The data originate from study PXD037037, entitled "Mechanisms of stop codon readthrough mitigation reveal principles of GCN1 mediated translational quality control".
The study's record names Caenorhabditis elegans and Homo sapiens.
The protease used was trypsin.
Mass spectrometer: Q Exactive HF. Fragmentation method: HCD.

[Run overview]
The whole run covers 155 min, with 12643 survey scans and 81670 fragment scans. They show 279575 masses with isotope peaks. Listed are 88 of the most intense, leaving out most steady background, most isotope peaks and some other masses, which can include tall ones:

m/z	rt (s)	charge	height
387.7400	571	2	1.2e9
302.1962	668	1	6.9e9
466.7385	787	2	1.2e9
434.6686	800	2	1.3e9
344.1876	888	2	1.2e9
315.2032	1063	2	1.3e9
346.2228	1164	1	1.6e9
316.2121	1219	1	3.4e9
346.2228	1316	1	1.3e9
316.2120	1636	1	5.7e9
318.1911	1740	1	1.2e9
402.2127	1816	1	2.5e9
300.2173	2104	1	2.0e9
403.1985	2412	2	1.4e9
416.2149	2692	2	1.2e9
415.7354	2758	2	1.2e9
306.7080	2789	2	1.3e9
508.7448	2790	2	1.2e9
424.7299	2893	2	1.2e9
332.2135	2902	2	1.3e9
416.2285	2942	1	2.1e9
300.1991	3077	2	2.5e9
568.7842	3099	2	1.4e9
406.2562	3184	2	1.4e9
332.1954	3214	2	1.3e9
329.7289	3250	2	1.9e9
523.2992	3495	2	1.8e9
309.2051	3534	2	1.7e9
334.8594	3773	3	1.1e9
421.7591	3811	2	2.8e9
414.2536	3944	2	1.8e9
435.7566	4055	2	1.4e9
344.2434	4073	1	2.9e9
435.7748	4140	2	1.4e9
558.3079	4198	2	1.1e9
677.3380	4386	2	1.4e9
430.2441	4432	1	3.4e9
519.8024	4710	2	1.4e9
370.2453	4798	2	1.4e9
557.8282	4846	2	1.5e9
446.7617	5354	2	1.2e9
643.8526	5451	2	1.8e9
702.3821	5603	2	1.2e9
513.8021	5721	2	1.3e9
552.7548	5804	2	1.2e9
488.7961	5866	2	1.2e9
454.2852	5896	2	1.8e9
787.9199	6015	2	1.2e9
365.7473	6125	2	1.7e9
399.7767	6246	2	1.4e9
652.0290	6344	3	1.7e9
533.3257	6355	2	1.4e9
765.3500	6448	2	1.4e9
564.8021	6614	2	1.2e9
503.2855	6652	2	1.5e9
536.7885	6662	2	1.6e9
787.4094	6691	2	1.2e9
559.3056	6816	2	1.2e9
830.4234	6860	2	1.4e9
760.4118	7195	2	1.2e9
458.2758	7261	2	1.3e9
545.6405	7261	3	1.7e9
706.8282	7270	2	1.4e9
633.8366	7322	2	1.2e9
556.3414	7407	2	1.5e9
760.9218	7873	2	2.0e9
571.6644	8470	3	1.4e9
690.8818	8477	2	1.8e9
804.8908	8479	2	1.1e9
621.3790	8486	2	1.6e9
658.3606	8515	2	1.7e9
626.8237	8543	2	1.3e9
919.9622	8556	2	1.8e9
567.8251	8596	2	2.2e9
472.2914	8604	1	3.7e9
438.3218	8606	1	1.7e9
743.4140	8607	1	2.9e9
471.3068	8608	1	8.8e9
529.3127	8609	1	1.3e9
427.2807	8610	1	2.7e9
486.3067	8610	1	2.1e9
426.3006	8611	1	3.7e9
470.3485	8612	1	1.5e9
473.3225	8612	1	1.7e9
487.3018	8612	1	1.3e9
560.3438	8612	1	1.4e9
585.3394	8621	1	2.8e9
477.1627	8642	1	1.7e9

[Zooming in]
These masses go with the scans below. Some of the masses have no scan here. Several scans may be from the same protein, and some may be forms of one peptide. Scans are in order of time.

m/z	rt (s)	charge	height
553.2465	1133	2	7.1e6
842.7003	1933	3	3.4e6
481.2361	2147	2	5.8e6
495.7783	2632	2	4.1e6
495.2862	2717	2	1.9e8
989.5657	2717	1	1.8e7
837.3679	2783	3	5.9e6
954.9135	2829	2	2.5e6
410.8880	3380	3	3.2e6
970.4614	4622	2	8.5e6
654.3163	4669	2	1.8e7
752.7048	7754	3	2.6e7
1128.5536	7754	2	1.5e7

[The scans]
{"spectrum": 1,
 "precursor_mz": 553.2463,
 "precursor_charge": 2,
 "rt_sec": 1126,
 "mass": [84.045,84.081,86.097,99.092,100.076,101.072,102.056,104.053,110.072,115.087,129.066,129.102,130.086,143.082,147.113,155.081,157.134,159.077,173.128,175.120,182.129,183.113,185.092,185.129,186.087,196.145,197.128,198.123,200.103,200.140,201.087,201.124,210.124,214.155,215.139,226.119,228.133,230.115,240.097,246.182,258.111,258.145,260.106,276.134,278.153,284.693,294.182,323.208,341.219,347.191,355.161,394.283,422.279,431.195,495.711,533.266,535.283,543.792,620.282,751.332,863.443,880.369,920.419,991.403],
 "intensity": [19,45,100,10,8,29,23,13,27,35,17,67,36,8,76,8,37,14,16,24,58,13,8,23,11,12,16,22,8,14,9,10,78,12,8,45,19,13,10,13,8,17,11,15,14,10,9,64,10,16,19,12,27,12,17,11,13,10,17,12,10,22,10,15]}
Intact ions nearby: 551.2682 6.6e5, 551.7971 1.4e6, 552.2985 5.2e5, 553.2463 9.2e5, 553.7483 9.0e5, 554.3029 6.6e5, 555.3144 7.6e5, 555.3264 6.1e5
Ion assignments: y1+ +K = 147.113, y3+ +AE = 347.191, y5+ +AD = 533.266, y6+ +S = 620.282, y7+ +M = 751.332, y8+ +E = 880.369, b2+ +PQ = 226.119, b3+ +E = 355.161, y1-H2O+ = 129.102, y1-NH3+ = 130.086, y2-H2O+ = 258.145, y9-NH3+ = 991.403, y9-H2O++ = 495.711, a2+ = 198.123, int. ADA = 258.111, imm(E-H2O) = 84.045, imm(K-NH3) = 84.081, imm(Q) = 101.072, imm(E) = 102.056, imm(M) = 104.053
Top hit: PQEMSADAEK [0.99]

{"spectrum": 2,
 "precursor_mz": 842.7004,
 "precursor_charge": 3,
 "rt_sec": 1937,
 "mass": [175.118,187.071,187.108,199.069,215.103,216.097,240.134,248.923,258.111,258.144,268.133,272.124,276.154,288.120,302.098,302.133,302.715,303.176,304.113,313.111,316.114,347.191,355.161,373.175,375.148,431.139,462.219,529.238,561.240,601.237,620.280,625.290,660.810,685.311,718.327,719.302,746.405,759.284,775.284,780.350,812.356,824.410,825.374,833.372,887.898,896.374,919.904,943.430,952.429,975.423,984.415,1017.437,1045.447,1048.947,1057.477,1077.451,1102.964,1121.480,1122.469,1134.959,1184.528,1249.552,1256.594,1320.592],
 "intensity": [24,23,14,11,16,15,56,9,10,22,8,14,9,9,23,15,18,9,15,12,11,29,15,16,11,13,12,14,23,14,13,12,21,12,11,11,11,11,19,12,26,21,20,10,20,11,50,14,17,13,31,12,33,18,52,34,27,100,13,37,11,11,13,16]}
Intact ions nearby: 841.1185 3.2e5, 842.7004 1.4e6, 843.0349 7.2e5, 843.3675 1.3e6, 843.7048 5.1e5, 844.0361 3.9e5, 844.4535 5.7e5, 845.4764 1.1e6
Ion assignments: y2+ +EK = 276.154, y3+ +A = 347.191, y4+ +D = 462.219, y6+ +SA = 620.280, y8+ +EM[Oxidation] = 896.374, y10+ +PQ = 1121.480, y10++ = 561.240, y11+ +K = 1249.552, y11++ = 625.290, y12+ +A = 1320.592, y12++ = 660.810, y13++ +D = 718.327, y15++ +ST = 812.356, y17++ +SQ = 919.904, y18++ +E = 984.415, y19++ +E = 1048.947, y20++ +G = 1077.451, y21++ +D = 1134.959, y22++ +V = 1184.528, b3+ +ASV = 258.144, b4+ +D = 373.175, y6-NH3++ = 302.133, y10-CH4SO+ = 1057.477, y10-CH4SO++ = 529.238, y18-CH4SO++ = 952.429, y18-H2O++ = 975.423, y21-CH4SO++ = 1102.964, b3-H2O+ = 240.134, b4-H2O+ = 355.161, int. GE = 187.071, int. SV = 187.108, int. VD = 215.103, int. SQ = 216.097, int. VDG = 272.124, int. TDA = 288.120, int. DGE = 302.098, int. STD = 304.113, int. GEE = 316.114, int. STDA = 375.148, int. DGEE = 431.139
Top hit: ASVDGEESQSTDAKPQEM[Oxidation]SADAEK [0.99]

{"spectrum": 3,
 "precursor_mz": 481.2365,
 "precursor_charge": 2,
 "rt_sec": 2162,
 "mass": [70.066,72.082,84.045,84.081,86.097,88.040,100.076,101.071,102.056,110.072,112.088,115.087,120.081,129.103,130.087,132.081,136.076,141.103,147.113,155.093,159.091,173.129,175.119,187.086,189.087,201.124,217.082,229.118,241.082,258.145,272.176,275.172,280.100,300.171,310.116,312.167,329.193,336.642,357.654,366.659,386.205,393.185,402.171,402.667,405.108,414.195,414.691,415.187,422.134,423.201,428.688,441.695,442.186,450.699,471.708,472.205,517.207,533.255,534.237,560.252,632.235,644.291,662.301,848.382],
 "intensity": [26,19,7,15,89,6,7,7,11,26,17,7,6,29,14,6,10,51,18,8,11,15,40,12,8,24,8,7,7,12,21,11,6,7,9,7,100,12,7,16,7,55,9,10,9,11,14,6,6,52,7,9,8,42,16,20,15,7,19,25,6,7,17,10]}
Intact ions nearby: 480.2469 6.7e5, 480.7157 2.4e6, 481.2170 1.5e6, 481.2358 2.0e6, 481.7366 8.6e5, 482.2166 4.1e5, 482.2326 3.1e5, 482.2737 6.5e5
Ion assignments: y1+ +K = 147.113, y2+ +Q = 275.172, y4+ +EE = 533.255, y5+ +E = 662.301, y6+ +W = 848.382, b2+ +LW = 300.171, y1-H2O+ = 129.103, y1-NH3+ = 130.087, y2-NH3+ = 258.145, y3-H2O+ = 386.205, y5-H2O+ = 644.291, a2+ = 272.176, imm(E-H2O) = 84.045, imm(K-NH3) = 84.081, imm(L/I) = 86.097, imm(Q) = 101.071, imm(E) = 102.056, imm(W) = 159.091
Top hit: LWEEEQK [0.50]; IWEEEQK [0.50]

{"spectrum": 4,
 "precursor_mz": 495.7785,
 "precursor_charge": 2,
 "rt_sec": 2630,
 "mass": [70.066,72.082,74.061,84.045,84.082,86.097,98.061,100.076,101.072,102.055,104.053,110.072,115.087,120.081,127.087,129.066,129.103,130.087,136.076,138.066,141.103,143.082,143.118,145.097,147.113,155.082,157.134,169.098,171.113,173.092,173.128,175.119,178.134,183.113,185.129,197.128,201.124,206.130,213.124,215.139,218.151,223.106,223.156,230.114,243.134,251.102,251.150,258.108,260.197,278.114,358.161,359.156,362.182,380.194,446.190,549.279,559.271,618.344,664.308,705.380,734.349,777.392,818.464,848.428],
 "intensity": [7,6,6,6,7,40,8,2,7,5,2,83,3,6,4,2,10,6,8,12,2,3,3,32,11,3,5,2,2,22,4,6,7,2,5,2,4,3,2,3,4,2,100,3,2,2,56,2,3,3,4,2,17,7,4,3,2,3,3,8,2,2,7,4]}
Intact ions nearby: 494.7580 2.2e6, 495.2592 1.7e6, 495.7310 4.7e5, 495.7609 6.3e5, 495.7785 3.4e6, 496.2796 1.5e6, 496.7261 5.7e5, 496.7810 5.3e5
Ion assignments: y1+ +K = 147.113, y7+ = 705.380, y8+ +I = 818.464, b2+ +TA = 173.092, y1-H2O+ = 129.103, y1-NH3+ = 130.087, b2-H2O+ = 155.082, a1+ = 74.061, a2+ = 145.097, imm(K-NH3) = 84.082, imm(L/I) = 86.097
Top hit: TAITTGLQ[Deamidated]GK [0.30]

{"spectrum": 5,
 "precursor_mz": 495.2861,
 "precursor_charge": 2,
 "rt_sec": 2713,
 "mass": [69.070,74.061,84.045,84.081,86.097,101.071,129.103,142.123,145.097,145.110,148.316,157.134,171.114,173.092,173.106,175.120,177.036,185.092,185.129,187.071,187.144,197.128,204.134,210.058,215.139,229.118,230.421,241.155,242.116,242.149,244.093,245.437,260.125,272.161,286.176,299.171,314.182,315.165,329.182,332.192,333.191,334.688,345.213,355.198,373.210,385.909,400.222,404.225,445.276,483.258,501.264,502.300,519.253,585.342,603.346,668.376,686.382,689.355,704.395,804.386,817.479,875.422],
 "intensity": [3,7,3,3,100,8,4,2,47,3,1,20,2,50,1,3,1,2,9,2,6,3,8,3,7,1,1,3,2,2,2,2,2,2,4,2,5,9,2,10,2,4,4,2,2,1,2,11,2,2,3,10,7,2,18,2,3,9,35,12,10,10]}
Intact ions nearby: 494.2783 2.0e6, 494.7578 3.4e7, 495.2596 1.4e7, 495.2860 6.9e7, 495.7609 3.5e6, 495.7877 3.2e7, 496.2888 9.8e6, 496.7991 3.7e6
Ion assignments: y2+ +GK = 204.134, y3+ +Q = 332.192, y4+ +L = 445.276, y5+ +G = 502.300, y6+ +T = 603.346, y7+ +T = 704.395, y8+ +I = 817.479, b2+ +TA = 173.092, b3+ +I = 286.176, y1-H2O+ = 129.103, y3-H2O+ = 314.182, y3-NH3+ = 315.165, y6-H2O+ = 585.342, y7-H2O+ = 686.382, a1+ = 74.061, a2+ = 145.097, int. AI-CO = 157.134, int. GL = 171.114, int. AI = 185.129, int. IT-CO = 187.144, int. IT-H2O = 197.128, int. IT = 215.139, int. TTG-H2O = 242.116, int. LQ = 242.149, int. TTG = 260.125, int. TGL = 272.161, int. GLQ = 299.171, int. ITTG = 373.210, int. TGLQ = 400.222, imm(Q-NH3) = 84.045, imm(K-NH3) = 84.081, imm(L/I) = 86.097, imm(Q) = 101.071
Top hit: TAITTGLQGK [0.99]

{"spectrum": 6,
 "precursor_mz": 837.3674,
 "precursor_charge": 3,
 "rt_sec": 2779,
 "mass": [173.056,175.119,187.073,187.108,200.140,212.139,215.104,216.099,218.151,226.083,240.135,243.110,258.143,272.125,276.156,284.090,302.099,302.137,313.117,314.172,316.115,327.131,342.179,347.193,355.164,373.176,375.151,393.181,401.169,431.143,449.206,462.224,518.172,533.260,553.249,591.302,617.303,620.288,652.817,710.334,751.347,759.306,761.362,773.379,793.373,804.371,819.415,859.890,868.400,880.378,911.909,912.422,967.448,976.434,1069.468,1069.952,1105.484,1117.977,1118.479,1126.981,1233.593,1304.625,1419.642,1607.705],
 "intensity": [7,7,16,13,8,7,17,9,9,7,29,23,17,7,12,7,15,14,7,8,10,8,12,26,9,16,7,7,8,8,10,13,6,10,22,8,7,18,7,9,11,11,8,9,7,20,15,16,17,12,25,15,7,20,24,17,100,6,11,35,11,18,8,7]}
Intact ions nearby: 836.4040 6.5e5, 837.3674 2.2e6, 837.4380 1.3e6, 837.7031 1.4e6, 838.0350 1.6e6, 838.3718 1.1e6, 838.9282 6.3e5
Against scan 2, the neutral mass is about 16.00 Da lighter. The peaks in common include that scan's b3+, b4+, y2+, y3+, y4+ and y6+. Shifted by that mass, divided by the ion's charge: that scan's y8+ to 880.378, y10+ to 1105.484, y10++ to 553.249, y11++ to 617.303, y12++ to 652.817.
Ion assignments: y2+ +EK = 276.156, y3+ +A = 347.193, y4+ +D = 462.224, y5+ +A = 533.260, y6+ +S = 620.288, y7+ +M = 751.347, y8+ +E = 880.378, y10+ +PQ = 1105.484, y10++ = 553.249, y11+ +K = 1233.593, y11++ = 617.303, y12+ +A = 1304.625, y12++ = 652.817, y13+ +D = 1419.642, y13++ = 710.334, y15+ +ST = 1607.705, y15++ = 804.371, y16++ +Q = 868.400, y17++ +S = 911.909, y18++ +E = 976.434, y20++ +GE = 1069.468, y21++ +D = 1126.981, b3+ +ASV = 258.143, b4+ +D = 373.176, b22++ = 1117.977, y6-NH3++ = 302.137, y16-NH3++ = 859.890, y18-H2O++ = 967.448, y21-NH3++ = 1118.479, b3-H2O+ = 240.135, b4-H2O+ = 355.164, int. DG = 173.056, int. GE = 187.073, int. SV = 187.108, int. AK = 200.140, int. VD = 215.104, int. SQ = 216.099, int. VDG = 272.125, int. DGE-H2O = 284.090, int. DGE = 302.099, int. GEE = 316.115, int. STDA = 375.151, int. VDGE = 401.169, int. DGEE = 431.143
Top hit: ASVDGEESQSTDAKPQEMSADAEK [0.99]

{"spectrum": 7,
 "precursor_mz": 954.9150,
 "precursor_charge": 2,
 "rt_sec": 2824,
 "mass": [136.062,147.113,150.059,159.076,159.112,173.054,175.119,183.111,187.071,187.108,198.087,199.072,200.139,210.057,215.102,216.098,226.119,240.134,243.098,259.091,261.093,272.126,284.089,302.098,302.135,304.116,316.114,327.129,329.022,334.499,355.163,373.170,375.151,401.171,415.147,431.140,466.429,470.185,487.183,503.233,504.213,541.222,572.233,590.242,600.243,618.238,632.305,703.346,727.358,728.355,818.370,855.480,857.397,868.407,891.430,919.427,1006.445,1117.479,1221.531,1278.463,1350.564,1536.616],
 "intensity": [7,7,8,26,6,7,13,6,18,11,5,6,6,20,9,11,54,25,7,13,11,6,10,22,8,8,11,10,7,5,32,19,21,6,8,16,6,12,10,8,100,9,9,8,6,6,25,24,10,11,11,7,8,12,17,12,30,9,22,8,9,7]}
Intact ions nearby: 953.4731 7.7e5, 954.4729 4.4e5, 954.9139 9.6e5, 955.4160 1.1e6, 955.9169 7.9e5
Relative to scan 6, this peptide measures about 601.26 Da lighter. Shared peaks include that scan's b4+. Shifted by that mass: that scan's y10+ to 504.213 (y4+ here), y12+ to 703.346 (y6+ here), y13+ to 818.370 (y7+ here), y15+ to 1006.445 (y9+ here).
Ion assignments: y1+ +M = 150.059, y4+ +PQE = 504.213, y5+ +K = 632.305, y6+ +A = 703.346, y7+ +D = 818.370, y8+ +T = 919.427, y9+ +S = 1006.445, y11+ +SQ = 1221.531, y12+ +E = 1350.564, b2+ +AS = 159.076, b4+ +VD = 373.170, y2-H2O+ = 261.093, y4-NH3+ = 487.183, y10-NH3+ = 1117.479, b3-H2O+ = 240.134, b4-H2O+ = 355.163, b6-H2O+ = 541.222, int. SV-CO = 159.112, int. DG = 173.054, int. GE = 187.071, int. SV = 187.108, int. SQ-H2O = 198.087, int. AK = 200.139, int. VD = 215.102, int. SQ = 216.098, int. PQ = 226.119, int. EE = 259.091, int. VDG = 272.126, int. DGE-H2O = 284.089, int. DGE = 302.098, int. SVD = 302.135, int. STD = 304.116, int. GEE = 316.114, int. STDA = 375.151, int. DGEE = 431.140
Top hit: ASVDGEESQSTDAKPQEM [0.99]

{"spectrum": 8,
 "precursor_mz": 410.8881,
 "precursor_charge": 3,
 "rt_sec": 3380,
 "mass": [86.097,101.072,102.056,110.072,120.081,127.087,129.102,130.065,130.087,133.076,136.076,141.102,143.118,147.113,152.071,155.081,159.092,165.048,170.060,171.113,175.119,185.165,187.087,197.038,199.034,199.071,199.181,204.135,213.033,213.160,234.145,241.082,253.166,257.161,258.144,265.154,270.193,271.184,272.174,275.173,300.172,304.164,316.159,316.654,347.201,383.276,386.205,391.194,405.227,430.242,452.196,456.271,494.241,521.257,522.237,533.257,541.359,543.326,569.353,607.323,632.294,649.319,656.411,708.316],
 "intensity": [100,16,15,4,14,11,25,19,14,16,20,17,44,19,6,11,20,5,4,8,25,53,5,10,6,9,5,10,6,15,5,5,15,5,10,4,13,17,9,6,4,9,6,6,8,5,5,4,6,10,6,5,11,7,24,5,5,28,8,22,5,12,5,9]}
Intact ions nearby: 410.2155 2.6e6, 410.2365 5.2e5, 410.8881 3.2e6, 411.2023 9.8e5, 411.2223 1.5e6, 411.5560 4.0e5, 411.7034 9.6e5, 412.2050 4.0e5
Ion assignments: y1+ +K = 147.113, y2+ +Q = 275.173, y4+ +EE = 533.257, b2+ +IR = 270.193, b3+ +L = 383.276, b4+ +W = 569.353, y1-H2O+ = 129.102, y1-NH3+ = 130.087, y2-H2O+ = 257.161, y2-NH3+ = 258.144, y3-H2O+ = 386.205, b2-NH3+ = 253.166, b2-NH3++ = 127.087, a4+ = 541.359, int. RLW = 456.271, imm(L/I) = 86.097, imm(Q) = 101.072, imm(E) = 102.056, imm(W) = 159.092
Top hit: IRLWEEEQK [0.50]; IRIWEEEQK [0.50]

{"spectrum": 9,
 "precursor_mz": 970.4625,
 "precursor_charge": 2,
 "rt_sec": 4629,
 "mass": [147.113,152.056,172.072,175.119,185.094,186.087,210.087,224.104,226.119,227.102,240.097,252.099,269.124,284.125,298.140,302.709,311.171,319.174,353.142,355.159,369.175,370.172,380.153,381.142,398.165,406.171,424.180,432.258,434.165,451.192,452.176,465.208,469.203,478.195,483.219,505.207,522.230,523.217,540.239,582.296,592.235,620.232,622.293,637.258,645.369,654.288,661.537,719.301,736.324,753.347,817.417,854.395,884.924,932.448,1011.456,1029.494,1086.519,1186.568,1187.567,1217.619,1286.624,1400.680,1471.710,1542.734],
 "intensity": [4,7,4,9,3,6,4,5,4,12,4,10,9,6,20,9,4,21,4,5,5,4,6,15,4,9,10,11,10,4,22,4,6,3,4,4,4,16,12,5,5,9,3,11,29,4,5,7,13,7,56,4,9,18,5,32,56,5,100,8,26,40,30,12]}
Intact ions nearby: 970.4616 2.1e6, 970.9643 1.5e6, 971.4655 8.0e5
Ion assignments: y1+ +R = 175.119, y3+ +GS = 319.174, y4+ +I = 432.258, y6+ +NV = 645.369, y8+ +GD = 817.417, y9+ +N[Deamidated] = 932.448, y10+ +P = 1029.494, y11+ +G = 1086.519, y12+ +T = 1187.567, y13+ +V = 1286.624, y14+ +N = 1400.680, y15+ +A = 1471.710, y16+ +A = 1542.734, y18++ +PE = 884.924, b2+ +NG = 172.072, b3+ +P = 269.124, b4+ +E = 398.165, b5+ +A = 469.203, b6+ +A = 540.239, b7+ +N = 654.288, b8+ +V = 753.347, b9+ +T = 854.395, b3-NH3+ = 252.099, b4-H2O+ = 380.153, b4-NH3+ = 381.142, b5-H2O+ = 451.192, b5-NH3+ = 452.176, b6-H2O+ = 522.230, b6-NH3+ = 523.217, b7-NH3+ = 637.258, b8-NH3+ = 736.324, a4+ = 370.172, int. AN = 186.087, int. PE = 227.102, int. GPE = 284.125, int. PEA = 298.140, int. GPEA = 355.159, int. PEAA = 369.175, int. PEAAN = 483.219
Top hit: NGPEAANVTGPN[Deamidated]GDNVIGSR [0.99]

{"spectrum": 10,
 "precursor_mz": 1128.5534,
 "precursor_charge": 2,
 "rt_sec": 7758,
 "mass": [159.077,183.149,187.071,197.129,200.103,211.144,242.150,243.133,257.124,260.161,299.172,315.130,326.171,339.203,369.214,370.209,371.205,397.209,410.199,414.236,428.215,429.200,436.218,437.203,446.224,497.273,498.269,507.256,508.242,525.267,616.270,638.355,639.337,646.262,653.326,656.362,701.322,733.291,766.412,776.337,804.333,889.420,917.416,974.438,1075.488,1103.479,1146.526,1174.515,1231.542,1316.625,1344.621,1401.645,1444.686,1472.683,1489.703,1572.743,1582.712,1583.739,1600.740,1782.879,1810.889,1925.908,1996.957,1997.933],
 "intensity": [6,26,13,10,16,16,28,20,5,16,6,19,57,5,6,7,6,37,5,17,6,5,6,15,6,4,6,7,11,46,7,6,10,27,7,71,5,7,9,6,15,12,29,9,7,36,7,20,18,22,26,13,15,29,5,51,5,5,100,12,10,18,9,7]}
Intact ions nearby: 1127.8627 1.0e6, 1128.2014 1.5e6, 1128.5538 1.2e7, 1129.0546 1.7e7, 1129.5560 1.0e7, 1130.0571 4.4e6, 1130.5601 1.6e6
Ion assignments: y2+ +QI = 260.161, y4+ +DA = 446.224, y6+ +PI = 656.362, b3+ +VDR = 371.205, b5+ +C[Carbamidomethyl]D = 646.262, b6+ +S = 733.291, b7+ +A = 804.333, b8+ +L = 917.416, b9+ +G = 974.438, b10+ +E = 1103.479, b11+ +A = 1174.515, b12+ +G = 1231.542, b12++ = 616.270, b13+ +L = 1344.621, b14+ +G = 1401.645, b14++ = 701.322, b15+ +A = 1472.683, b16+ +Q = 1600.740, b18+ +PI = 1810.889, b19+ +D = 1925.908, b20+ +A = 1996.957, y2-H2O+ = 242.150, y2-NH3+ = 243.133, y4-H2O+ = 428.215, y4-NH3+ = 429.200, y6-H2O+ = 638.355, y6-NH3+ = 639.337, y7-H2O+ = 766.412, a7+ = 776.337, a8+ = 889.420, a10+ = 1075.488, a11+ = 1146.526, a13+ = 1316.625, a15+ = 1444.686, a16+ = 1572.743, a18+ = 1782.879, int. SA = 159.077, int. PI-CO = 183.149, int. GE = 187.071, int. AQ = 200.103, int. PI = 211.144, int. GAQ = 257.124, int. AGLG = 299.172, int. DAQ = 315.130, int. PID = 326.171, int. QPI = 339.203, int. LGAQ = 370.209, int. PIDA = 397.209, int. PIDAQ = 525.267
Top hit: VDRC[Carbamidomethyl]DSALGEAGLGAQPIDAQI [0.99]

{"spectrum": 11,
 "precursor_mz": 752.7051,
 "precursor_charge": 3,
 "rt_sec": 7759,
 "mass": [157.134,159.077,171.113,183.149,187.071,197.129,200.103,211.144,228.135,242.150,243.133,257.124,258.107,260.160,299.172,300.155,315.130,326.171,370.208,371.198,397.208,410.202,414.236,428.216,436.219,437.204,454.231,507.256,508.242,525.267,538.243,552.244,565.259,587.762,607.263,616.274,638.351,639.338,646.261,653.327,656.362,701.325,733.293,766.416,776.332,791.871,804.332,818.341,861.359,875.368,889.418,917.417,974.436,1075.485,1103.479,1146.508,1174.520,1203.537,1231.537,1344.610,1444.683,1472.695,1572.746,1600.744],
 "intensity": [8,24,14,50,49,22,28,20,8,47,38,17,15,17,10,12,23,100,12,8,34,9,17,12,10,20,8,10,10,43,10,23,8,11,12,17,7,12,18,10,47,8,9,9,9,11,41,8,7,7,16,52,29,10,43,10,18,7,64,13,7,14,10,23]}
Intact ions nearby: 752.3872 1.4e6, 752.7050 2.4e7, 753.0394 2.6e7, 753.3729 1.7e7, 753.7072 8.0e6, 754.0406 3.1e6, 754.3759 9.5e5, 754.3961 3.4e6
Same neutral mass as scan 10, in a different charge state and at about the same time. Shared peaks include that scan's b12+, b12++, b13+, b14++, b15+, b16+, y2+ and y6+.
Ion assignments: y2+ +QI = 260.160, y6+ = 656.362, b5+ = 646.261, b6+ +S = 733.293, b7+ +A = 804.332, b8+ +L = 917.417, b9+ +G = 974.436, b10+ +E = 1103.479, b10++ = 552.244, b11+ +A = 1174.520, b11++ = 587.762, b12+ +G = 1231.537, b12++ = 616.274, b13+ +L = 1344.610, b14++ +G = 701.325, b15+ +A = 1472.695, b16+ +Q = 1600.744, y2-H2O+ = 242.150, y2-NH3+ = 243.133, y4-H2O+ = 428.216, y6-H2O+ = 638.351, y6-NH3+ = 639.338, y7-H2O+ = 766.416, b12-H2O++ = 607.263, b16-H2O++ = 791.871, a7+ = 776.332, a8+ = 889.418, a10+ = 1075.485, a12+ = 1203.537, a15+ = 1444.683, a16+ = 1572.746, int. SA = 159.077, int. LG = 171.113, int. PI-CO = 183.149, int. GE = 187.071, int. AQ = 200.103, int. PI = 211.144, int. GLG = 228.135, int. GAQ = 257.124, int. GEA = 258.107, int. AGLG = 299.172, int. LGE = 300.155, int. DAQ = 315.130, int. PID = 326.171, int. LGAQ = 370.208, int. PIDA = 397.208, int. QPID = 454.231, int. PIDAQ = 525.267
Top hit: VDRC[Carbamidomethyl]DSALGEAGLGAQPIDAQI [0.99]

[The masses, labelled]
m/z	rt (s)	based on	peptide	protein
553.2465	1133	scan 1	PQEMSADAEK	cey-2
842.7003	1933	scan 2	ASVDGEESQSTDAKPQEM[Oxidation]SADAEK	cey-2
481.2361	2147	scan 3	LWEEEQK (I or L uncertain)	cey-2
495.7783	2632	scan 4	TAITTGLQ[Deamidated]GK (only a guess)	cey-2, if the peptide is right
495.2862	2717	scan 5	TAITTGLQGK	cey-2
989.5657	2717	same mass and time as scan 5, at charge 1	TAITTGLQGK	cey-2
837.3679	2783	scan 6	ASVDGEESQSTDAKPQEMSADAEK	cey-2
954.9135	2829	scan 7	ASVDGEESQSTDAKPQEM	cey-2
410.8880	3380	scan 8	IRLWEEEQK (I or L uncertain)	cey-2
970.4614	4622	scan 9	NGPEAANVTGPN[Deamidated]GDNVIGSR	cey-2
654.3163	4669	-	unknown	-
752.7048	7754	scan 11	VDRC[Carbamidomethyl]DSALGEAGLGAQPIDAQI	cey-2
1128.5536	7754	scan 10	VDRC[Carbamidomethyl]DSALGEAGLGAQPIDAQI	cey-2

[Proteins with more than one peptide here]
- Scans 1, 2, 3, 5, 6, 7, 8, 9, 10 and 11: 8 peptides of CSD domain-containing protein (cey-2, P91306). These scans cover residues 49-57, 60-69, 126-145, 162-185 and 246-267 of its 267 residues. Scan 4 may belong here too.